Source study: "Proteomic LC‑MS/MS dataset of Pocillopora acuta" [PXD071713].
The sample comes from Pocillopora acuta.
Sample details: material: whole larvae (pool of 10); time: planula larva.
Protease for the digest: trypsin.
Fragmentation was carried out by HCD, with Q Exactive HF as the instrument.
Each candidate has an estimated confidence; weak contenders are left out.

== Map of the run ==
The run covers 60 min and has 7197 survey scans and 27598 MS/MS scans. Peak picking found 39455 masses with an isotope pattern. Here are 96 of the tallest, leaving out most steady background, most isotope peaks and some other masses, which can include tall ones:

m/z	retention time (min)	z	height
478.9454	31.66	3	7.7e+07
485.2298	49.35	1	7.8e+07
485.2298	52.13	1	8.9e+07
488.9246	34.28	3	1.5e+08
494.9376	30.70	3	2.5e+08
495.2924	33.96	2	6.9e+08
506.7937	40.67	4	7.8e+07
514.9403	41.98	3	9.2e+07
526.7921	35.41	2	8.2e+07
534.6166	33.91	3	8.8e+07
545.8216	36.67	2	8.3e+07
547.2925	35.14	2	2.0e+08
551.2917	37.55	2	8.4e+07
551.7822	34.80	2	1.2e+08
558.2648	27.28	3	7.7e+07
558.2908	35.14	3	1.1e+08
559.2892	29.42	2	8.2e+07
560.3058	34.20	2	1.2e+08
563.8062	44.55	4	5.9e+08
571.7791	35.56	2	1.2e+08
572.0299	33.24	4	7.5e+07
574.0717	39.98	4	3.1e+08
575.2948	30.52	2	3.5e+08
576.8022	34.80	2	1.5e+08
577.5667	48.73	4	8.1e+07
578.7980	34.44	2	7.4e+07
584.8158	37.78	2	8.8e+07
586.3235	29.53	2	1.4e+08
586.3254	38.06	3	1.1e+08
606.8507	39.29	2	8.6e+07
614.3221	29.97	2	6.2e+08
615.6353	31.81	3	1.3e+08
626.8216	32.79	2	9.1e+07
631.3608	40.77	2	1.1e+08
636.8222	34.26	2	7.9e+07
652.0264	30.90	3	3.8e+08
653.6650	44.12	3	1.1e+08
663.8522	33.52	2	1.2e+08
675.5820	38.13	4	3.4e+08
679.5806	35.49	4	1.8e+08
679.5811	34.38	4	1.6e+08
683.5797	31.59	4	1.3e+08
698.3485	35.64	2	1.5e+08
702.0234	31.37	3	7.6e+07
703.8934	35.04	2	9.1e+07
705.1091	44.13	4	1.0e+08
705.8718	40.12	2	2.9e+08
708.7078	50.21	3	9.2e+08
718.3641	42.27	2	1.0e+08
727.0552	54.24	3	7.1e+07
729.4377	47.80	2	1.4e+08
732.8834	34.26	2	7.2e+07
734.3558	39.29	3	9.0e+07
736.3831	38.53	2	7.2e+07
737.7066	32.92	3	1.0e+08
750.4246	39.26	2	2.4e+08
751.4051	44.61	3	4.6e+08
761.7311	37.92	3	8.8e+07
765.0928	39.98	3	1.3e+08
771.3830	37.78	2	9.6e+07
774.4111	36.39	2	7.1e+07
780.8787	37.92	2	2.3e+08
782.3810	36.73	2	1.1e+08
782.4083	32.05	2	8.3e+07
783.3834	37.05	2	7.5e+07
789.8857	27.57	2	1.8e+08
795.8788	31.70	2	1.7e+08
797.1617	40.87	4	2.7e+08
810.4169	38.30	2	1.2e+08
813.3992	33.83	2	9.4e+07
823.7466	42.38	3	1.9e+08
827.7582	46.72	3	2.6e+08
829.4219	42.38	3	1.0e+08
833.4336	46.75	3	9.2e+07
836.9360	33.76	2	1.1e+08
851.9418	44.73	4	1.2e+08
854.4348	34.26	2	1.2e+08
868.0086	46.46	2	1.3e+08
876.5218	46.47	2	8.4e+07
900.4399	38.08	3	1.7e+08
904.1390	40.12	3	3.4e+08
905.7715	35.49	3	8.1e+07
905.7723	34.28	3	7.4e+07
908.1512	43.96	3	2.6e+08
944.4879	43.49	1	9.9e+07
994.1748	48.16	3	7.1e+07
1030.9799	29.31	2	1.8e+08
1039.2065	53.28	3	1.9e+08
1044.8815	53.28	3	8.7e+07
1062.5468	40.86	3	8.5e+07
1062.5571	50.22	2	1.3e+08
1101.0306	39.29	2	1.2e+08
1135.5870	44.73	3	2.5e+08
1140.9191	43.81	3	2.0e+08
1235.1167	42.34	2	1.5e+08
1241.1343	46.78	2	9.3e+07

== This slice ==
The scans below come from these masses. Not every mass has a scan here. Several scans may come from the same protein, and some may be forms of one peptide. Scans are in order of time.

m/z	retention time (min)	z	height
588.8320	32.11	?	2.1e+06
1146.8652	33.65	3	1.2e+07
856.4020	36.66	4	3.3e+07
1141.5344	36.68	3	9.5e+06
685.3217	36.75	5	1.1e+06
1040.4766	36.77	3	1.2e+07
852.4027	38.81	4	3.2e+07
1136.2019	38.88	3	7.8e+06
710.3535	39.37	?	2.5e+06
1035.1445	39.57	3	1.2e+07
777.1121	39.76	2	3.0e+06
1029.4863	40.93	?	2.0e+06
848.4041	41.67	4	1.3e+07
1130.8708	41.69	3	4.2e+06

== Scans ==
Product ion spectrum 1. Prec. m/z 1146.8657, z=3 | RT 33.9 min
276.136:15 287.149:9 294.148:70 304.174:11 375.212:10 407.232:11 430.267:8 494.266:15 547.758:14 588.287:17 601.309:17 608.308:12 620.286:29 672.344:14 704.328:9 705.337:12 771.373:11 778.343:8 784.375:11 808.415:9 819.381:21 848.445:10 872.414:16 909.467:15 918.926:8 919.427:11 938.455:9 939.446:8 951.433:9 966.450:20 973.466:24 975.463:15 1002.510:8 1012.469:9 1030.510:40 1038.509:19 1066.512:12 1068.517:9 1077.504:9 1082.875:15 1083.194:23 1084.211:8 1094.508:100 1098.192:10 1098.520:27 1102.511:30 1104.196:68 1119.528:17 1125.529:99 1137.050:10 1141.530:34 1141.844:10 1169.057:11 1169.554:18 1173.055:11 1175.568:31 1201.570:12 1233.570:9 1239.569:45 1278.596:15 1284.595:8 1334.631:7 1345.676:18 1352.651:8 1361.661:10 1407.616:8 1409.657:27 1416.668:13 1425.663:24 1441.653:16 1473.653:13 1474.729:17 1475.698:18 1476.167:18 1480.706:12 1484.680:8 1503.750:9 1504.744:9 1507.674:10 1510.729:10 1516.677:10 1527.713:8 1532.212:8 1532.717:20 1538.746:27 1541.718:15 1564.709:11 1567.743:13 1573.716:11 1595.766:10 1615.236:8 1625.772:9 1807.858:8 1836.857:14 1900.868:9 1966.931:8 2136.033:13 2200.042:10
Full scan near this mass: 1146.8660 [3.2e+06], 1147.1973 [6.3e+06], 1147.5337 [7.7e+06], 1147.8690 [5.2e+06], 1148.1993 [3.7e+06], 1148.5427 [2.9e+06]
Putative peptide: FRAPEAMFQPSFLGM[Dioxidation]ESAGIHETTYNSIM[Oxidation]K
Match confidence: 0.45
Could also be: FRAPEAM[Dioxidation]FQPSFLGMESAGIHETTYNSIM[Oxidation]K (confidence 0.15)
Same sequence; the site is what is uncertain.
From: Actin, cytoplasmic (pdam_00019851, A0A3M6TK64, Pocillopora damicornis), if the peptide is right
Explained peaks (first sequence):
m/z 1125.529: precursor-CH4SO^3
m/z 294.148: y2
m/z 1239.569: y10
m/z 1175.568: b10
m/z 1102.511: y9
m/z 620.286: y10^2
m/z 1409.657: b12
m/z 973.466: y8
m/z 1038.509: y9-CH4SO
m/z 1169.554: b21^2 isotope
m/z 1345.676: y12-CH4SO
m/z 588.287: b10^2
m/z 601.309: b5
m/z 872.414: y7
m/z 276.136: y2-H2O
m/z 909.467: y8-CH4SO
m/z 494.266: y4
m/z 672.344: b6
m/z 1567.743: y14
m/z 1480.706: y13
m/z 608.308: y5
m/z 705.337: b12^2
m/z 784.375: y14^2
m/z 1564.709: b28-NH3^2
m/z 407.232: y3
m/z 1169.057: b21^2
m/z 304.174: b2
m/z 771.373: y6
m/z 1516.677: b27^2
m/z 2200.042: b20
m/z 1507.674: b27-H2O^2
m/z 375.212: b3
m/z 1504.744: b13-H2O
m/z 1503.750: y14-CH4SO
m/z 287.149: b2-NH3
m/z 808.415: y7-CH4SO
m/z 1233.570: b22^2
m/z 430.267: y4-CH4SO
m/z 1352.651: y11
m/z 1407.616: b25-NH3^2
m/z 1334.631: b24^2

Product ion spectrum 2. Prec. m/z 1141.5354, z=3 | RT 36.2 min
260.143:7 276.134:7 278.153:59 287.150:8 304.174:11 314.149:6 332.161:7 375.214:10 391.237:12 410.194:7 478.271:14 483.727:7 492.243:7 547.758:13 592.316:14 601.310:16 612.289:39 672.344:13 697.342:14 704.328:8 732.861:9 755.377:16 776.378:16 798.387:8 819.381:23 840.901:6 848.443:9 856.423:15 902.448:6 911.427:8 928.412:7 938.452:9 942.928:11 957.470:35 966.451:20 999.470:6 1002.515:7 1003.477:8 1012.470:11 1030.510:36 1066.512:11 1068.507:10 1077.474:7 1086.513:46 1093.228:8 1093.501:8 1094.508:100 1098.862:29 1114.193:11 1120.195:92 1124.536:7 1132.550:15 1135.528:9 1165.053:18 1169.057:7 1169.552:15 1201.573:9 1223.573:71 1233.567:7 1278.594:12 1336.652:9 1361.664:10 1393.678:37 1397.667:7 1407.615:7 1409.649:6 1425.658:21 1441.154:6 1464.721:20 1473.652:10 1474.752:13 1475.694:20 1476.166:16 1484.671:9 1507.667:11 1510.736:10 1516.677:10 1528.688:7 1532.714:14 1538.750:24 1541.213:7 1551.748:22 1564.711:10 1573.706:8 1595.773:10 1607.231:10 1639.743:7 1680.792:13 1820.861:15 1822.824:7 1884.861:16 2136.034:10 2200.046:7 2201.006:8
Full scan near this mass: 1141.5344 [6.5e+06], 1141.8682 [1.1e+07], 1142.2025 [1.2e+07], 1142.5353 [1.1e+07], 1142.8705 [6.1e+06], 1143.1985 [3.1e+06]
Putative peptide: FRAPEAM[Oxidation]FQPSFLGM[Oxidation]ESAGIHETTYNSIMK
Match confidence: 0.99
From: Actin, cytoplasmic (pdam_00019851, A0A3M6TK64, Pocillopora damicornis)
Explained peaks:
m/z 1094.508: b9
m/z 1120.195: precursor-CH4SO^3
m/z 1223.573: y10
m/z 278.153: y2
m/z 1086.513: y9
m/z 612.289: y10^2
m/z 1393.678: y12
m/z 1030.510: b9-CH4SO
m/z 957.470: y8
m/z 1538.750: b13
m/z 819.381: b7
m/z 1551.748: y14
m/z 1425.658: b12
m/z 966.451: b8
m/z 1464.721: y13
m/z 1165.053: y21^2
m/z 1884.861: y17
m/z 1476.166: y26^2
m/z 776.378: y14^2
m/z 755.377: y6
m/z 601.310: b5
m/z 856.423: y7
m/z 478.271: y4
m/z 697.342: y12^2
m/z 592.316: y5
m/z 547.758: b9^2
m/z 1680.792: y15
m/z 672.344: b6
m/z 1474.752: b13-CH4SO
m/z 1278.594: b11
m/z 391.237: y3
m/z 1066.512: a9
m/z 1507.667: b27-H2O^2
m/z 942.928: y17^2
m/z 304.174: b2
m/z 1516.677: b27^2
m/z 375.214: b3
m/z 1595.773: b14
m/z 1068.507: y9-H2O
m/z 1361.664: b12-CH4SO
m/z 2136.034: b20-CH4SO
m/z 1564.711: b28-NH3^2
m/z 1336.652: y11
m/z 1135.528: precursor-H2O^3
m/z 732.861: y13^2
m/z 938.452: a8
m/z 704.328: b12-H2O^2
m/z 798.387: b14^2
m/z 287.150: b2-NH3
m/z 332.161: int(PSF)
m/z 276.134: int(FQ)
m/z 1397.667: a12
m/z 1077.474: b9-NH3
m/z 410.194: b7^2
m/z 483.727: b8^2
m/z 260.143: y2-H2O
m/z 1233.567: b22^2
m/z 314.149: int(PSF-H2O)
m/z 999.470: y18^2
m/z 902.448: b8-CH4SO
m/z 840.901: y15^2

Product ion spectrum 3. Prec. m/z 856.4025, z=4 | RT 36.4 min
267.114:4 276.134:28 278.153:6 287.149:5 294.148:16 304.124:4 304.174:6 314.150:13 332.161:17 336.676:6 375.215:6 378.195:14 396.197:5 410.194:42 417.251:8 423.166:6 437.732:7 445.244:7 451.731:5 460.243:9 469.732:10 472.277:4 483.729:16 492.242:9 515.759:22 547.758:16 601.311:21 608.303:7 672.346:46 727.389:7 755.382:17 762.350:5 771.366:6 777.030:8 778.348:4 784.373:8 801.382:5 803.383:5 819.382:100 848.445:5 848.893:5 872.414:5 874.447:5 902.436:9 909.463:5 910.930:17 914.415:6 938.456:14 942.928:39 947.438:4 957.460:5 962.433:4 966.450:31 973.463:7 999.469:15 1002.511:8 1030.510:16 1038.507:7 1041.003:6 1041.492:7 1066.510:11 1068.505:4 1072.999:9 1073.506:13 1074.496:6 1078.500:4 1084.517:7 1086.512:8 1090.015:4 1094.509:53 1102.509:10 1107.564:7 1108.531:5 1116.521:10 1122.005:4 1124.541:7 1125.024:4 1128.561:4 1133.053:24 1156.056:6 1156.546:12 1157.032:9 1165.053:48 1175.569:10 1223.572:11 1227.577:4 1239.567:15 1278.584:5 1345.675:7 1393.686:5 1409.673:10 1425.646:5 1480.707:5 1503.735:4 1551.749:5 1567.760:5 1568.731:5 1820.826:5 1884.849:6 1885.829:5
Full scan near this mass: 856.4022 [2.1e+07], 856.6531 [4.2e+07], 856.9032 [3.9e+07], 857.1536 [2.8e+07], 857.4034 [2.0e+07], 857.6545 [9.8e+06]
Same neutral mass as scan 2, at another charge and at about the same time. A modification may sit on another residue here, which would move the fragments between the two sites. Shared peaks include scan 2's b9, b9^2, b11, b12, y17, y17^2, y18^2 and y21^2.
Putative peptide: FRAPEAM[Oxidation]FQPSFLGMESAGIHETTYNSIM[Oxidation]K
Match confidence: 0.99
From: Actin, cytoplasmic (pdam_00019851, A0A3M6TK64, Pocillopora damicornis)
Explained peaks:
m/z 819.382: b7
m/z 1094.509: b9
m/z 1165.053: y21^2
m/z 672.346: b6
m/z 410.194: b7^2
m/z 942.928: y17^2
m/z 966.450: b8
m/z 276.134: int(FQ)
m/z 1133.053: y21-CH4SO^2
m/z 601.311: b5
m/z 332.161: int(PSF)
m/z 910.930: y17-CH4SO^2
m/z 755.382: b7-CH4SO
m/z 1030.510: b9-CH4SO
m/z 547.758: b9^2
m/z 294.148: y2
m/z 483.729: b8^2
m/z 1239.567: y10
m/z 999.469: y18^2
m/z 938.456: a8
m/z 314.150: int(PSF-H2O)
m/z 1073.506: y19^2 isotope
m/z 1156.546: y21-NH3^2
m/z 1066.510: a9
m/z 1116.521: y20^2
m/z 1409.673: y12
m/z 1175.569: y10-CH4SO
m/z 1102.509: y9
m/z 1072.999: y19^2
m/z 777.030: y21^3
m/z 784.373: y14^2
m/z 973.463: y8
m/z 608.303: y5
m/z 445.244: int(PSFL)
m/z 1345.675: y12-CH4SO
m/z 1038.507: y9-CH4SO
m/z 1084.517: y20-CH4SO^2
m/z 914.415: y16^2
m/z 304.174: b2
m/z 1884.849: y17
m/z 336.676: b6^2
m/z 375.215: b3
m/z 771.366: y6
m/z 423.166: int(M[Oxidation]FQ)
m/z 1041.003: y19-CH4SO^2
m/z 1567.760: y14
m/z 287.149: b2-NH3
m/z 1480.707: y13
m/z 909.463: y8-CH4SO
m/z 1425.646: b12
m/z 1278.584: b11
m/z 872.414: y7
m/z 848.893: y15^2
m/z 1503.735: y14-CH4SO

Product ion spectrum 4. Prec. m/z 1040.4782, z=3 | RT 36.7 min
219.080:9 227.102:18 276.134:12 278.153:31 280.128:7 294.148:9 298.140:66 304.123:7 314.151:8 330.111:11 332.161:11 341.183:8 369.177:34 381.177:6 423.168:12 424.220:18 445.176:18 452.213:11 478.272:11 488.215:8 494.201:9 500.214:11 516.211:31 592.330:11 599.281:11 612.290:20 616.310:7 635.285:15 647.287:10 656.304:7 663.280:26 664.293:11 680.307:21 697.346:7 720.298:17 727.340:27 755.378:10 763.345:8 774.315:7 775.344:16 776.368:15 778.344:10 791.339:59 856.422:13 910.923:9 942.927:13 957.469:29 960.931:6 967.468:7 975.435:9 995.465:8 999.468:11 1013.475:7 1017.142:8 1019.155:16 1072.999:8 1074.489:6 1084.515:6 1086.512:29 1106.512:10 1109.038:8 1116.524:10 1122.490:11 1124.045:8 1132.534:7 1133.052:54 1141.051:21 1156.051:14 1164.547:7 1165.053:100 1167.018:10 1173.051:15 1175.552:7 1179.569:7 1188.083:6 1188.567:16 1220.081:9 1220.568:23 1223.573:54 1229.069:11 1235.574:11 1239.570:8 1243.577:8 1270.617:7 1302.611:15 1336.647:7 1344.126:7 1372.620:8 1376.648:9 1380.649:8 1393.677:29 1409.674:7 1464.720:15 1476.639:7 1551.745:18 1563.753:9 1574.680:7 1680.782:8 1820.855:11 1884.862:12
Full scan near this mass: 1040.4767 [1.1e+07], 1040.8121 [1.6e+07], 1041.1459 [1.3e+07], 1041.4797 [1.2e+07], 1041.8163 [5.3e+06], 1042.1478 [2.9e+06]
Against scan 3, this peptide measures about 303.17 Da lighter. Shared peaks include that scan's y17, y17^2, y18^2, y19^2, y20^2 and y21^2. Shifted by that mass: scan 3's b5 to 298.140 (b3 here), b6 to 369.177 (b4 here), b7 to 516.211 (b5 here), b8 to 663.280 (b6 here), b9 to 791.339 (b7 here).
Putative peptide: APEAM[Oxidation]FQPSFLGM[Oxidation]ESAGIHETTYNSIMK
Match confidence: 0.99
From: Actin, cytoplasmic (pdam_00019851, A0A3M6TK64, Pocillopora damicornis)
Explained peaks:
m/z 1165.053: y21^2
m/z 298.140: b3
m/z 791.339: b7
m/z 1133.052: y21-CH4SO^2
m/z 1223.573: y10
m/z 369.177: b4
m/z 278.153: y2
m/z 516.211: b5
m/z 957.469: y8
m/z 1086.512: y9
m/z 1393.677: y12
m/z 727.340: b7-CH4SO
m/z 663.280: b6
m/z 1220.568: y22-NH3^2
m/z 612.290: y10^2
m/z 445.176: int(PEAM[Oxidation])
m/z 1551.745: y14
m/z 227.102: int(PE)
m/z 720.298: int(PEAM[Oxidation]FQ)
m/z 635.285: a6
m/z 1302.611: y23^2
m/z 1464.720: y13
m/z 856.422: y7
m/z 942.927: y17^2
m/z 1884.862: y17
m/z 276.134: int(FQ)
m/z 423.168: int(M[Oxidation]FQ)
m/z 452.213: b5-CH4SO
m/z 1122.490: b10
m/z 1235.574: b11
m/z 332.161: int(PSF)
m/z 1820.855: y17-CH4SO
m/z 999.468: y18^2
m/z 1229.069: y22^2
m/z 478.272: y4
m/z 599.281: b6-CH4SO
m/z 755.378: y6
m/z 1116.524: y20^2
m/z 910.923: y17-CH4SO^2
m/z 1220.081: y22-H2O^2
m/z 1376.648: y12-NH3
m/z 219.080: int(AM[Oxidation])
m/z 341.183: a4
m/z 1680.782: y15
m/z 763.345: a7
m/z 1072.999: y19^2
m/z 314.151: int(PSF-H2O)
m/z 488.215: a5
m/z 967.468: y18-CH4SO^2
m/z 697.346: y12^2
m/z 280.128: b3-H2O
m/z 1270.617: y23-CH4SO^2
m/z 1336.647: y11
m/z 774.315: b7-NH3
m/z 1084.515: y20-CH4SO^2

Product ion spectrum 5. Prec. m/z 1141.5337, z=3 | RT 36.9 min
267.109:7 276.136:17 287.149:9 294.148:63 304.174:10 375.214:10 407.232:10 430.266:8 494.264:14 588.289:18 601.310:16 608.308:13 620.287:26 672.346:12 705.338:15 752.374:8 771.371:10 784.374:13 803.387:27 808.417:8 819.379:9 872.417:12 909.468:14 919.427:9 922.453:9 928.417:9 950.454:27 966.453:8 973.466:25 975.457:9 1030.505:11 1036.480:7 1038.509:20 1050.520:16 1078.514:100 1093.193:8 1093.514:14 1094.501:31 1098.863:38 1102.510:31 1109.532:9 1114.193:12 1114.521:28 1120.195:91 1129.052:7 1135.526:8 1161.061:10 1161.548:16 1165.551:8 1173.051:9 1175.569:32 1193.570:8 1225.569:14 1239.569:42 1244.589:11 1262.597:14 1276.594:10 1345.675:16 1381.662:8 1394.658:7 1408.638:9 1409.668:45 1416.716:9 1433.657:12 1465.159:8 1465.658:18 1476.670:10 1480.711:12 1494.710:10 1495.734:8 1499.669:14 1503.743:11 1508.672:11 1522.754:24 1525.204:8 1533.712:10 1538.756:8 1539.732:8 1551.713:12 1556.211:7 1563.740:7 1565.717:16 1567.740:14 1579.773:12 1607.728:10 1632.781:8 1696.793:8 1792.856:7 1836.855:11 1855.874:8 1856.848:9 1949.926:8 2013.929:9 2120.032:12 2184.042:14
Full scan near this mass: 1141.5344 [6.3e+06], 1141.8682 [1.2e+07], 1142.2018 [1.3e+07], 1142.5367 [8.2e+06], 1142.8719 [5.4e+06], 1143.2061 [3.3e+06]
The same neutral mass as scan 3, at another charge and at about the same time. A modification may sit on another residue here, which would move the fragments between the two sites. The peaks in common include that scan's y6, y7, y8, y9, y10, y13, y14 and y14^2.
Putative peptide: FRAPEAMFQPSFLGM[Oxidation]ESAGIHETTYNSIM[Oxidation]K
Match confidence: 0.99
From: Actin, cytoplasmic (pdam_00019851, A0A3M6TK64, Pocillopora damicornis)
Explained peaks:
m/z 1078.514: b9
m/z 1120.195: precursor-CH4SO^3
m/z 294.148: y2
m/z 1409.668: b12
m/z 1239.569: y10
m/z 1175.569: b10
m/z 1102.510: y9
m/z 950.454: b8
m/z 803.387: b7
m/z 620.287: y10^2
m/z 973.466: y8
m/z 1522.754: b13
m/z 1038.509: y9-CH4SO
m/z 588.289: b10^2
m/z 1465.658: b26^2 isotope
m/z 276.136: y2-H2O
m/z 1345.675: y12-CH4SO
m/z 601.310: b5
m/z 1050.520: a9
m/z 705.338: b12^2
m/z 909.468: y8-CH4SO
m/z 2184.042: b20
m/z 1262.597: b11
m/z 494.264: y4
m/z 1225.569: b22^2
m/z 1499.669: b27-H2O^2
m/z 1567.740: y14
m/z 784.374: y14^2
m/z 608.308: y5
m/z 1480.711: y13
m/z 1579.773: b14
m/z 1551.713: y28-NH3^2
m/z 672.346: b6
m/z 872.417: y7
m/z 2120.032: b20-CH4SO
m/z 1508.672: b27^2
m/z 1244.589: b11-H2O
m/z 1836.855: y17-CH4SO
m/z 1503.743: y14-CH4SO
m/z 407.232: y3
m/z 771.371: y6
m/z 375.214: b3
m/z 304.174: b2
m/z 1173.051: y21^2
m/z 2013.929: b18
m/z 1416.716: y13-CH4SO
m/z 287.149: b2-NH3
m/z 919.427: b16-H2O^2
m/z 1135.526: precursor-H2O^3
m/z 1949.926: y18-CH4SO
m/z 1696.793: y15
m/z 1632.781: y15-CH4SO
m/z 430.266: y4-CH4SO
m/z 808.417: y7-CH4SO
m/z 1465.159: b26^2
m/z 752.374: y14-CH4SO^2
m/z 267.109: int(HE)
m/z 1556.211: b28-H2O^2

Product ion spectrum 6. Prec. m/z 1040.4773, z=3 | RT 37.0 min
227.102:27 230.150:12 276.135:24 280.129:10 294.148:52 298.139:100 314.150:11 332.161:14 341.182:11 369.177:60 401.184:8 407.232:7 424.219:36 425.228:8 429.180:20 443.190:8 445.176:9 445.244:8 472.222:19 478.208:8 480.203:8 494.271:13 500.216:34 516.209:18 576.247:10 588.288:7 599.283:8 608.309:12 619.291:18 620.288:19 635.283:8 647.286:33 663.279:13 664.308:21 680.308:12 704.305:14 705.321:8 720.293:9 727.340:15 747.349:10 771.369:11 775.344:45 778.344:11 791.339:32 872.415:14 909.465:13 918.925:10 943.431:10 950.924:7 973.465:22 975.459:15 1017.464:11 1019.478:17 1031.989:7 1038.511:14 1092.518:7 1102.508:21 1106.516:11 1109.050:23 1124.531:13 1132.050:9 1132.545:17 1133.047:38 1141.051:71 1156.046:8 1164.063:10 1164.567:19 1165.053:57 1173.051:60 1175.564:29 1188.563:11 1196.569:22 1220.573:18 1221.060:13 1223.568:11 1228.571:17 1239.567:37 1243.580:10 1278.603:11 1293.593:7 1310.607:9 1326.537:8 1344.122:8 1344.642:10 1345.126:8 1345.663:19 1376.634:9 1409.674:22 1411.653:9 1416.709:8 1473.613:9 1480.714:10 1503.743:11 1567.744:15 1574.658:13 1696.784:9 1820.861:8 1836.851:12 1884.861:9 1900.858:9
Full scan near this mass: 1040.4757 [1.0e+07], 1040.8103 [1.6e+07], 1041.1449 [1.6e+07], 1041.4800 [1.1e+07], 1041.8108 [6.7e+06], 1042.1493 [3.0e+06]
Relative to scan 5, this peptide measures about 303.17 Da lighter. The peaks in common include scan 5's y8, y9, y10, y10^2, y13, y14, y15 and y21^2. Moved by the same mass: that scan's b5 to 298.139 (b3 here), b6 to 369.177 (b4 here), b7 to 500.216 (b5 here), b8 to 647.286 (b6 here), b9 to 775.344 (b7 here).
Putative peptide: APEAMFQPSFLGM[Oxidation]ESAGIHETTYNSIM[Oxidation]K
Match confidence: 0.99
From: Actin, cytoplasmic (pdam_00019851, A0A3M6TK64, Pocillopora damicornis)
Explained peaks:
m/z 298.139: b3
m/z 1141.051: y21-CH4SO^2
m/z 369.177: b4
m/z 1173.051: y21^2
m/z 294.148: y2
m/z 775.344: b7
m/z 1239.567: y10
m/z 500.216: b5
m/z 647.286: b6
m/z 1175.564: y10-CH4SO
m/z 276.135: y2-H2O
m/z 973.465: y8
m/z 1409.674: y12
m/z 1102.508: y9
m/z 429.180: int(PEAM)
m/z 620.288: y10^2
m/z 472.222: a5
m/z 619.291: a6
m/z 1228.571: y22-NH3^2
m/z 1567.744: y14
m/z 872.415: y7
m/z 332.161: int(PSF)
m/z 704.305: int(PEAMFQ)
m/z 1038.511: y9-CH4SO
m/z 909.465: y8-CH4SO
m/z 1836.851: y17-CH4SO
m/z 608.309: y5
m/z 230.150: y2-CH4SO
m/z 1503.743: y14-CH4SO
m/z 341.182: a4
m/z 1278.603: y23-CH4SO^2
m/z 314.150: int(PSF-H2O)
m/z 771.369: y6
m/z 280.129: b3-H2O
m/z 576.247: int(PEAMF)
m/z 747.349: a7
m/z 1480.714: y13
m/z 918.925: y17-CH4SO^2
m/z 1411.653: y25^2
m/z 1900.858: y17
m/z 1310.607: y23^2
m/z 1696.784: y15
m/z 445.244: int(PSFL)
m/z 1416.709: y13-CH4SO
m/z 478.208: int(AMFQ)
m/z 950.924: y17^2
m/z 407.232: y3
m/z 588.288: y10-CH4SO^2

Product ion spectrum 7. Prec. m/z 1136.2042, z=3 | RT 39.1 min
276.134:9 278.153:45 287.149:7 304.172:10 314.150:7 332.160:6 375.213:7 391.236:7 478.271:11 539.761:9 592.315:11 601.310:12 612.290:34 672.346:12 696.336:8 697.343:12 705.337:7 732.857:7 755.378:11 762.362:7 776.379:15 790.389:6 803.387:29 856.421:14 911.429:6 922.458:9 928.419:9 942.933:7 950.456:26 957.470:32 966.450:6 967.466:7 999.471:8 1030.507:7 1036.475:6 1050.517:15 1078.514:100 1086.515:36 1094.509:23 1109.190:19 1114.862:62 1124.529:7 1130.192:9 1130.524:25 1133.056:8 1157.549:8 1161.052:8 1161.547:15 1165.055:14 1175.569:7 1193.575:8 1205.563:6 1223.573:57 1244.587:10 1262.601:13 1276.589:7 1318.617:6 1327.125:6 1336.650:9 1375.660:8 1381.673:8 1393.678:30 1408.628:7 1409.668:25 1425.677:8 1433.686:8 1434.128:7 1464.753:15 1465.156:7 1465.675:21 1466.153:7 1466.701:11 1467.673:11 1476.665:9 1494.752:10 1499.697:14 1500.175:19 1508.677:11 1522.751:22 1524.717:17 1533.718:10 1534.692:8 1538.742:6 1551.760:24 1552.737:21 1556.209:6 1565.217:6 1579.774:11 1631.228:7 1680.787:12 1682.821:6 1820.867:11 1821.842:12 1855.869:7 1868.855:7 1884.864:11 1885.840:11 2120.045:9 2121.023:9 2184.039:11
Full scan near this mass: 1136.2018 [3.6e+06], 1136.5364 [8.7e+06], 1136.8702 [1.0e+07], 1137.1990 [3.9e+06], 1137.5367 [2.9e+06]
Compared with scan 5, the neutral mass is about 15.99 Da lighter. Shared peaks include scan 5's b11, b12, b12^2, b13, b14, b20, b26^2 and b27^2. Shifted by that mass: that scan's y2 to 278.153, y3 to 391.236, y4 to 478.271, y5 to 592.315, y6 to 755.378.
Putative peptide: FRAPEAMFQPSFLGM[Oxidation]ESAGIHETTYNSIMK
Match confidence: 0.99
From: Actin, cytoplasmic (pdam_00019851, A0A3M6TK64, Pocillopora damicornis)
Explained peaks:
m/z 1078.514: b9
m/z 1114.862: precursor-CH4SO^3
m/z 1223.573: y10
m/z 278.153: y2
m/z 1086.515: y9
m/z 612.290: y10^2
m/z 957.470: y8
m/z 1393.678: y12
m/z 803.387: b7
m/z 950.456: b8
m/z 1130.524: precursor-NH3^3
m/z 1409.668: b12
m/z 1551.760: y14
m/z 1522.751: b13
m/z 1500.175: b27-NH3^2
m/z 1050.517: a9
m/z 776.379: y14^2
m/z 1161.547: b21^2 isotope
m/z 856.421: y7
m/z 1165.055: y21^2
m/z 1262.601: b11
m/z 1680.787: y15
m/z 601.310: b5
m/z 672.346: b6
m/z 697.343: y12^2
m/z 1508.677: b27^2
m/z 1884.864: y17
m/z 2184.039: b20
m/z 1579.774: b14
m/z 755.378: y6
m/z 478.271: y4
m/z 592.315: y5
m/z 1494.752: a13
m/z 1244.587: b11-H2O
m/z 304.172: b2
m/z 539.761: b9^2
m/z 276.134: int(FQ)
m/z 1130.192: precursor-H2O^3
m/z 928.419: b16^2
m/z 1336.650: y11
m/z 922.458: a8
m/z 1375.660: y12-H2O
m/z 1161.052: b21^2
m/z 1381.673: a12
m/z 696.336: b12-H2O^2
m/z 999.471: y18^2
m/z 1157.549: b10-H2O
m/z 287.149: b2-NH3
m/z 967.466: y18-CH4SO^2
m/z 732.857: y13^2
m/z 391.236: y3
m/z 375.213: b3
m/z 1175.569: b10
m/z 705.337: b12^2
m/z 1465.156: b26^2
m/z 1855.869: b16
m/z 942.933: y17^2
m/z 314.150: int(PSF-H2O)
m/z 790.389: b14^2
m/z 1556.209: b28-H2O^2
m/z 1565.217: b28^2
m/z 332.160: int(PSF)
m/z 1205.563: y10-H2O

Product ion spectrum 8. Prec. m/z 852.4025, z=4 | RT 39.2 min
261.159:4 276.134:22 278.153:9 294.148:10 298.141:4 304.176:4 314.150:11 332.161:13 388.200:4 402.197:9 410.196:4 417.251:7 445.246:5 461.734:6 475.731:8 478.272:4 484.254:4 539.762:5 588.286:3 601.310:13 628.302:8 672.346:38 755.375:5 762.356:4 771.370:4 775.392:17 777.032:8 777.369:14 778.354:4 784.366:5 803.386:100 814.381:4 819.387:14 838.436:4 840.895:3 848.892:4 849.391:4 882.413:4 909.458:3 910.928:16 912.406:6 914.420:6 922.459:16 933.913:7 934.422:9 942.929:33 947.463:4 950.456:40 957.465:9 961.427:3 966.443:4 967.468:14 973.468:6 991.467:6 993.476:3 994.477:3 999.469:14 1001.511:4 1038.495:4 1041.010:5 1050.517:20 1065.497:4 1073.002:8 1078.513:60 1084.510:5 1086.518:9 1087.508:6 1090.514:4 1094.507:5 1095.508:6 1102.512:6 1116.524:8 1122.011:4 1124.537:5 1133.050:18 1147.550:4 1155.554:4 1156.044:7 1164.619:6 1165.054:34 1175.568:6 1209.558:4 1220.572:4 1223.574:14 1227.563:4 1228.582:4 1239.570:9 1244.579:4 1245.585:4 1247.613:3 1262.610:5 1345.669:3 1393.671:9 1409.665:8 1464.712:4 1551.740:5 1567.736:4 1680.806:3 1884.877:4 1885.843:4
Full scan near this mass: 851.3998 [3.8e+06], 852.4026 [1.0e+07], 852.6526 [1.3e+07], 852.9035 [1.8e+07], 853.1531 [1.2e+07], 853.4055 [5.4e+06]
The same neutral mass as scan 7, at another charge and at about the same time. Recurring here: that scan's y9, y10, y12, y14, y15, y17^2, y18^2 and y21^2.
Putative peptide: FRAPEAMFQPSFLGM[Oxidation]ESAGIHETTYNSIMK
Match confidence: 0.75
From: Actin, cytoplasmic (pdam_00019851, A0A3M6TK64, Pocillopora damicornis), if the peptide is right
Explained peaks:
m/z 803.386: b7
m/z 1078.513: b9
m/z 950.456: b8
m/z 672.346: b6
m/z 1165.054: y21^2
m/z 942.929: y17^2
m/z 276.134: int(FQ)
m/z 1050.517: a9
m/z 1133.050: y21-CH4SO^2
m/z 775.392: a7
m/z 922.459: a8
m/z 910.928: y17-CH4SO^2
m/z 1223.574: y10
m/z 777.369: y21^3 isotope
m/z 967.468: y18-CH4SO^2
m/z 999.469: y18^2
m/z 601.310: b5
m/z 332.161: int(PSF)
m/z 314.150: int(PSF-H2O)
m/z 957.465: y8
m/z 1086.518: y9
m/z 934.422: y17-NH3^2
m/z 402.197: b7^2
m/z 278.153: y2
m/z 1393.671: y12
m/z 475.731: b8^2
m/z 1116.524: y20^2
m/z 1409.665: b12
m/z 777.032: y21^3
m/z 1073.002: y19^2
m/z 1156.044: y21-H2O^2
m/z 933.913: y17-H2O^2
m/z 914.420: y16^2
m/z 1087.508: b29^3
m/z 1175.568: b10
m/z 539.762: b9^2
m/z 1262.610: b11
m/z 445.246: int(PSFL)
m/z 1551.740: y14
m/z 755.375: y6
m/z 1041.010: y19-CH4SO^2
m/z 1245.585: b11-NH3
m/z 1220.572: y22-NH3^2
m/z 882.413: y16-CH4SO^2
m/z 1244.579: b11-H2O
m/z 1464.712: y13
m/z 298.141: int(APE)
m/z 478.272: y4
m/z 304.176: b2
m/z 261.159: int(FL)
m/z 840.895: y15^2
m/z 1680.806: y15
m/z 588.286: b10^2

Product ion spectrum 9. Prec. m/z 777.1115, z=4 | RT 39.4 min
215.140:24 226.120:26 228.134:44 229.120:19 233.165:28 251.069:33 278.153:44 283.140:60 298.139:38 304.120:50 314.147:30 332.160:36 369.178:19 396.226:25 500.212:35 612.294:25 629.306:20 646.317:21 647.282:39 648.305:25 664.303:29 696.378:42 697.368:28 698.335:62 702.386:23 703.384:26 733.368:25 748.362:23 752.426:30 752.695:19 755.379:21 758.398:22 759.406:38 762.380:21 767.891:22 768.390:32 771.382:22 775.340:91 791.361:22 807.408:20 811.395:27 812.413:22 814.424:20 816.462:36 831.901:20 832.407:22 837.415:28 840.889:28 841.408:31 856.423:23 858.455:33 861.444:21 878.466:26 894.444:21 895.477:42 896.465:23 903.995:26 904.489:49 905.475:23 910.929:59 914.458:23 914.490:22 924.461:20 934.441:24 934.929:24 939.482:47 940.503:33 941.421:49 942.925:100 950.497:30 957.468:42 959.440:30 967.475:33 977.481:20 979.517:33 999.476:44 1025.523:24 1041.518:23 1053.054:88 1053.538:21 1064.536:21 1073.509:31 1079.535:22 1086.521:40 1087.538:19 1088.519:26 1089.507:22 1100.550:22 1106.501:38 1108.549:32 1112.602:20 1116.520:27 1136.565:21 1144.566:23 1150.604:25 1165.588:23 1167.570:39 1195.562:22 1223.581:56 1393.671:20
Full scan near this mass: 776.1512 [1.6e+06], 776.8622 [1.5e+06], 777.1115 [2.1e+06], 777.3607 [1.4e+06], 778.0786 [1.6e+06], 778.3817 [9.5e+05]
Putative peptide: APEAMFQPSFLGM[Oxidation]ESAGIHETTYNSIMK selected as M+2
Match confidence: 0.98
From: Actin, cytoplasmic (pdam_00019851, A0A3M6TK64, Pocillopora damicornis)
Explained peaks:
m/z 942.925: y17^2
m/z 775.340: b7
m/z 910.929: y17-CH4SO^2
m/z 1223.581: y10
m/z 941.421: b9-H2O
m/z 999.476: y18^2
m/z 278.153: y2
m/z 957.468: y8
m/z 1086.521: y9
m/z 647.282: b6
m/z 298.139: b3
m/z 1106.501: b10
m/z 332.160: int(PSF)
m/z 500.212: b5
m/z 967.475: y18-CH4SO^2
m/z 959.440: b9
m/z 314.147: int(PSF-H2O)
m/z 840.889: y15^2
m/z 1116.520: y20^2
m/z 612.294: y10^2
m/z 856.423: y7
m/z 832.407: y15-H2O^2 isotope
m/z 755.379: y6
m/z 831.901: y15-H2O^2
m/z 1393.671: y12
m/z 369.178: b4

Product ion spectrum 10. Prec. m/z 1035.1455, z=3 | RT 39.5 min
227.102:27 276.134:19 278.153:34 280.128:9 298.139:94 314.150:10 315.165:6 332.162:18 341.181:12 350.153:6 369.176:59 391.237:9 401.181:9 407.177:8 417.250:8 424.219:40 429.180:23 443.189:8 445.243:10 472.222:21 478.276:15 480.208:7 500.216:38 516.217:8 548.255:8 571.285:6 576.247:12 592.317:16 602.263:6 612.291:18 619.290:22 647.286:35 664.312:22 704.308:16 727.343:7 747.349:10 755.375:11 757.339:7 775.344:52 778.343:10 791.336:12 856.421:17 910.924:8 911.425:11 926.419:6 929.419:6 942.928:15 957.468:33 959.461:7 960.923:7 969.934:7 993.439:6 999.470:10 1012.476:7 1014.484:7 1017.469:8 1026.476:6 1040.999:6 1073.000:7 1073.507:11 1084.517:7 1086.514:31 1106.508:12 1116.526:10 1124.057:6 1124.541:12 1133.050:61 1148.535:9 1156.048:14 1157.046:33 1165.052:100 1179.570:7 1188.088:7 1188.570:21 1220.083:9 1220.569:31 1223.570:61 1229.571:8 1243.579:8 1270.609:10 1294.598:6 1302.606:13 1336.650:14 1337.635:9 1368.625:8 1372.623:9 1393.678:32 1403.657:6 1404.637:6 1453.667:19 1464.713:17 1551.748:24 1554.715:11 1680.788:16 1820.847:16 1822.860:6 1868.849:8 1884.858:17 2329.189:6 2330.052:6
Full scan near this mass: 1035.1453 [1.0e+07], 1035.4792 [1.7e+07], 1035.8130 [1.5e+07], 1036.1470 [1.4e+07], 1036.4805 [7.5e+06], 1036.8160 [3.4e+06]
Relative to scan 6, the neutral mass is about 16.00 Da lighter. The peaks in common include scan 6's b3, b4, b5, b6 and b7. Moved by the same mass: that scan's y2 to 278.153, y3 to 391.237, y5 to 592.317, y6 to 755.375, y7 to 856.421.
Putative peptide: APEAMFQPSFLGM[Oxidation]ESAGIHETTYNSIMK
Match confidence: 0.99
From: Actin, cytoplasmic (pdam_00019851, A0A3M6TK64, Pocillopora damicornis)
Explained peaks:
m/z 1165.052: y21^2
m/z 298.139: b3
m/z 1133.050: y21-CH4SO^2
m/z 1223.570: y10
m/z 369.176: b4
m/z 775.344: b7
m/z 500.216: b5
m/z 647.286: b6
m/z 278.153: y2
m/z 957.468: y8
m/z 1393.678: y12
m/z 1220.569: y22-NH3^2
m/z 1086.514: y9
m/z 227.102: int(PE)
m/z 1551.748: y14
m/z 429.180: int(PEAM)
m/z 619.290: a6
m/z 472.222: a5
m/z 276.134: int(FQ)
m/z 332.162: int(PSF)
m/z 612.291: y10^2
m/z 1464.713: y13
m/z 1884.858: y17
m/z 856.421: y7
m/z 704.308: int(PEAMFQ)
m/z 1820.847: y17-CH4SO
m/z 592.317: y5
m/z 1680.788: y15
m/z 942.928: y17^2
m/z 1336.650: y11
m/z 1156.048: y21-H2O^2
m/z 1302.606: y23^2
m/z 576.247: int(PEAMF)
m/z 341.181: a4
m/z 1073.507: y19^2 isotope
m/z 755.375: y6
m/z 911.425: y17-CH4SO^2 isotope
m/z 747.349: a7
m/z 445.243: int(PSFL)
m/z 1116.526: y20^2
m/z 1270.609: y23-CH4SO^2
m/z 999.470: y18^2
m/z 314.150: int(PSF-H2O)
m/z 280.128: b3-H2O
m/z 391.237: y3
m/z 407.177: int(MFQ)
m/z 910.924: y17-CH4SO^2
m/z 1073.000: y19^2
m/z 480.208: int(TTYN)
m/z 757.339: b7-H2O
m/z 1084.517: y20-CH4SO^2
m/z 350.153: int(AMF)
m/z 1403.657: y25^2
m/z 315.165: int(NSI)
m/z 1404.637: b26-H2O^2
m/z 1040.999: y19-CH4SO^2

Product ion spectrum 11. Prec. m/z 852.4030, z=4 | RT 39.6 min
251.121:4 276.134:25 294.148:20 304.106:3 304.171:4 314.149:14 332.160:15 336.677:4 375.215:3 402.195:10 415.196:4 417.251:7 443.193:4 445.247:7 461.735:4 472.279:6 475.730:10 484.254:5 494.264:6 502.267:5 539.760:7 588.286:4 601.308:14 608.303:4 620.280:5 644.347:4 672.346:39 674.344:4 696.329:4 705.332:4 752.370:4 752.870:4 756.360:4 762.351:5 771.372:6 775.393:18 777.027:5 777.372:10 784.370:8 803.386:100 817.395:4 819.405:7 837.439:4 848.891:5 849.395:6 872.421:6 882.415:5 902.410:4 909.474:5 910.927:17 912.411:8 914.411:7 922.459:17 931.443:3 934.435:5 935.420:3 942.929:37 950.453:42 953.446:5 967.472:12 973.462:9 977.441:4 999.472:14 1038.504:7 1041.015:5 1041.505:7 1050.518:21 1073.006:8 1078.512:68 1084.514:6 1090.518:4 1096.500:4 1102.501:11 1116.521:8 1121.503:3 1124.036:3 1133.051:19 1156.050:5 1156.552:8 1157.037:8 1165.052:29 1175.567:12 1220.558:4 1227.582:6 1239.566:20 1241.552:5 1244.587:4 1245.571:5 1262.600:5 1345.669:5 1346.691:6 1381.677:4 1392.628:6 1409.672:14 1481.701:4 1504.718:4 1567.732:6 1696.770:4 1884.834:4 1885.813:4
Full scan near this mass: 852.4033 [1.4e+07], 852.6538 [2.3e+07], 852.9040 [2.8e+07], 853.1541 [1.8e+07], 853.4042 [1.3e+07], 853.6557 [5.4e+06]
The same neutral mass as scan 7, in a different charge state and at about the same time. A modification may sit on another residue here, which would move the fragments between the two sites. Shared peaks include scan 7's b9^2, b10, b11, b12, b12^2, y17, y17^2 and y21^2.
Putative peptide: FRAPEAMFQPSFLGMESAGIHETTYNSIM[Oxidation]K
Match confidence: 0.99
From: Actin, cytoplasmic (pdam_00019851, A0A3M6TK64, Pocillopora damicornis)
Explained peaks:
m/z 803.386: b7
m/z 1078.512: b9
m/z 950.453: b8
m/z 672.346: b6
m/z 942.929: y17^2
m/z 1165.052: y21^2
m/z 276.134: int(FQ)
m/z 1050.518: a9
m/z 1239.566: y10
m/z 294.148: y2
m/z 1133.051: y21-CH4SO^2
m/z 775.393: a7
m/z 922.459: a8
m/z 910.927: y17-CH4SO^2
m/z 332.160: int(PSF)
m/z 601.308: b5
m/z 1409.672: b12
m/z 999.472: b18^2
m/z 314.149: int(PSF-H2O)
m/z 1175.567: b10
m/z 1102.501: y9
m/z 402.195: b7^2
m/z 475.730: b8^2
m/z 973.462: y8
m/z 784.370: y14^2
m/z 912.411: y24^3
m/z 1116.521: y20^2
m/z 1156.552: y21-NH3^2
m/z 1073.006: y19^2
m/z 914.411: y16^2
m/z 445.247: int(PSFL)
m/z 539.760: b9^2
m/z 1038.504: b28^3
m/z 849.395: y15^2 isotope
m/z 1084.514: b20^2
m/z 494.264: y4
m/z 872.421: y7
m/z 1567.732: y14
m/z 771.372: y6
m/z 1392.628: b12-NH3
m/z 848.891: y15^2
m/z 777.027: y21^3
m/z 620.280: y10^2
m/z 882.415: y16-CH4SO^2
m/z 1245.571: b11-NH3
m/z 1345.669: y12-CH4SO
m/z 1156.050: y21-H2O^2
m/z 1262.600: b11
m/z 502.267: int(PSFLG)
m/z 1244.587: b11-H2O
m/z 1220.558: y22-NH3^2
m/z 336.677: b6^2
m/z 1696.770: y15
m/z 705.332: b12^2
m/z 608.303: y5
m/z 752.870: b13-H2O^2
m/z 304.171: b2
m/z 1884.834: y17
m/z 644.347: a6
m/z 696.329: b12-H2O^2
m/z 752.370: y14-CH4SO^2
m/z 1504.718: b13-H2O
m/z 1381.677: a12
m/z 588.286: b10^2
m/z 375.215: b3

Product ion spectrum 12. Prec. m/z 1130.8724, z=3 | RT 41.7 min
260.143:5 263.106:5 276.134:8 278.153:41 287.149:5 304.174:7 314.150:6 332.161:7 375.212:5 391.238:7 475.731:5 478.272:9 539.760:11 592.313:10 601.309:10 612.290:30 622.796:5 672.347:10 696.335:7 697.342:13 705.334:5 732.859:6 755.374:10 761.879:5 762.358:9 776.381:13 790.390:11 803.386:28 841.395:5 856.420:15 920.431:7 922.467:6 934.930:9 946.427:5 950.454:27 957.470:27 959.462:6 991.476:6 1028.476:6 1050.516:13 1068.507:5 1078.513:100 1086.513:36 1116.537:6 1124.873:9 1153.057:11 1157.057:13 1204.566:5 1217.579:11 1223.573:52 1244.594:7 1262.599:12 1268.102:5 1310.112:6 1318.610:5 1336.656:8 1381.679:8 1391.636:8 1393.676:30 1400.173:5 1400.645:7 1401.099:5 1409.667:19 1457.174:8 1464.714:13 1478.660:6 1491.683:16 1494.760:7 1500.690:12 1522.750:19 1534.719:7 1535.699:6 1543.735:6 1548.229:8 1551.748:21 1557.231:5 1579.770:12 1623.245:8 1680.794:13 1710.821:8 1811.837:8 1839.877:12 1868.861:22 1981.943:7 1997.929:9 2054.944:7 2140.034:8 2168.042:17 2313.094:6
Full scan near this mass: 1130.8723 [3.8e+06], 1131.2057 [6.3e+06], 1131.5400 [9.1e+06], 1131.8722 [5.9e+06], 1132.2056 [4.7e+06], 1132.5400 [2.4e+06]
Compared with scan 11, this peptide measures about 15.99 Da lighter. The peaks in common include that scan's b7, b8, b8^2, b9, b9^2, b11, b12 and b12^2. Shifted by that mass: scan 11's y2 to 278.153, y4 to 478.272, y5 to 592.313, y6 to 755.374, y7 to 856.420.
Putative peptide: FRAPEAMFQPSFLGMESAGIHETTYNSIMK
Match confidence: 0.99
From: Actin, cytoplasmic (pdam_00019851, A0A3M6TK64, Pocillopora damicornis)
Explained peaks:
m/z 1078.513: b9
m/z 1223.573: y10
m/z 278.153: y2
m/z 1086.513: y9
m/z 612.290: y10^2
m/z 1393.676: y12
m/z 803.386: b7
m/z 950.454: b8
m/z 957.470: y8
m/z 1868.861: y17
m/z 1551.748: y14
m/z 1409.667: b12
m/z 1522.750: b13
m/z 2168.042: b20
m/z 1491.683: b27-H2O^2
m/z 856.420: y7
m/z 1050.516: a9
m/z 1464.714: y13
m/z 1680.794: y15
m/z 697.342: y12^2
m/z 1157.057: y21^2
m/z 776.381: y14^2
m/z 1579.770: b14
m/z 1262.599: b11
m/z 1500.690: b27^2
m/z 1839.877: b16
m/z 1217.579: b22^2
m/z 1153.057: b21^2
m/z 539.760: b9^2
m/z 790.390: b14^2
m/z 672.347: b6
m/z 601.309: b5
m/z 592.313: y5
m/z 755.374: y6
m/z 478.272: y4
m/z 1124.873: precursor-H2O^3
m/z 934.930: y17^2
m/z 1997.929: b18
m/z 1336.656: y11
m/z 2140.034: a20
m/z 276.134: int(FQ)
m/z 1811.837: y16
m/z 1710.821: b15
m/z 1457.174: b26^2
m/z 1381.679: a12
m/z 1548.229: b28-H2O^2
m/z 696.335: b12-H2O^2
m/z 391.238: y3
m/z 304.174: b2
m/z 2054.944: b19
m/z 332.161: int(PSF)
m/z 1981.943: y18
m/z 1534.719: y14-NH3
m/z 920.431: b16^2
m/z 1494.760: a13
m/z 1244.594: b11-H2O
m/z 732.859: y13^2
m/z 314.150: int(PSF-H2O)
m/z 2313.094: y21
m/z 922.467: a8
m/z 1535.699: y28-NH3^2
m/z 991.476: y18^2
m/z 1310.112: b24-NH3^2
m/z 1268.102: b23^2
m/z 475.731: b8^2
m/z 375.212: b3
m/z 287.149: b2-NH3
m/z 705.334: b12^2
m/z 1318.610: b24^2
m/z 1557.231: b28^2
m/z 1068.507: y9-H2O
m/z 622.796: b11-H2O^2
m/z 260.143: y2-H2O
m/z 761.879: b13^2

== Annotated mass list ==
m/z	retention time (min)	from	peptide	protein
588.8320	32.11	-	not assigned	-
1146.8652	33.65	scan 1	FRAPEAMFQPSFLGM[Dioxidation]ESAGIHETTYNSIM[Oxidation]K (only a guess)	Actin, cytoplasmic (A0A3M6TK64), if the peptide is right
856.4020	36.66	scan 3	FRAPEAM[Oxidation]FQPSFLGMESAGIHETTYNSIM[Oxidation]K	Actin, cytoplasmic (A0A3M6TK64)
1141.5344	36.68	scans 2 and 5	FRAPEAM[Oxidation]FQPSFLGM[Oxidation]ESAGIHETTYNSIMK	Actin, cytoplasmic (A0A3M6TK64)
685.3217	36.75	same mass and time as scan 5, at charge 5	FRAPEAMFQPSFLGM[Oxidation]ESAGIHETTYNSIM[Oxidation]K	Actin, cytoplasmic (A0A3M6TK64)
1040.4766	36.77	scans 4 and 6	APEAMFQPSFLGM[Oxidation]ESAGIHETTYNSIM[Oxidation]K	Actin, cytoplasmic (A0A3M6TK64)
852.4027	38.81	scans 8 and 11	FRAPEAMFQPSFLGMESAGIHETTYNSIM[Oxidation]K	Actin, cytoplasmic (A0A3M6TK64)
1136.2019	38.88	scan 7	FRAPEAMFQPSFLGM[Oxidation]ESAGIHETTYNSIMK	Actin, cytoplasmic (A0A3M6TK64)
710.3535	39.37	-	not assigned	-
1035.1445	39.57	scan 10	APEAMFQPSFLGM[Oxidation]ESAGIHETTYNSIMK	Actin, cytoplasmic (A0A3M6TK64)
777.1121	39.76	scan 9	APEAMFQPSFLGM[Oxidation]ESAGIHETTYNSIMK selected as M+2	Actin, cytoplasmic (A0A3M6TK64)
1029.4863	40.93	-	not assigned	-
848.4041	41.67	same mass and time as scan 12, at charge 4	FRAPEAMFQPSFLGMESAGIHETTYNSIMK	Actin, cytoplasmic (A0A3M6TK64)
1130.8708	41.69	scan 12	FRAPEAMFQPSFLGMESAGIHETTYNSIMK	Actin, cytoplasmic (A0A3M6TK64)

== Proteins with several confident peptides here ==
- Scans 2, 3, 4, 5, 6, 7, 9, 10, 11 and 12: 2 peptides of Actin, cytoplasmic (pdam_00019851, A0A3M6TK64, Pocillopora damicornis). These scans cover residues 256-285 of its 376 residues. Scans 1 and 8 may belong here too.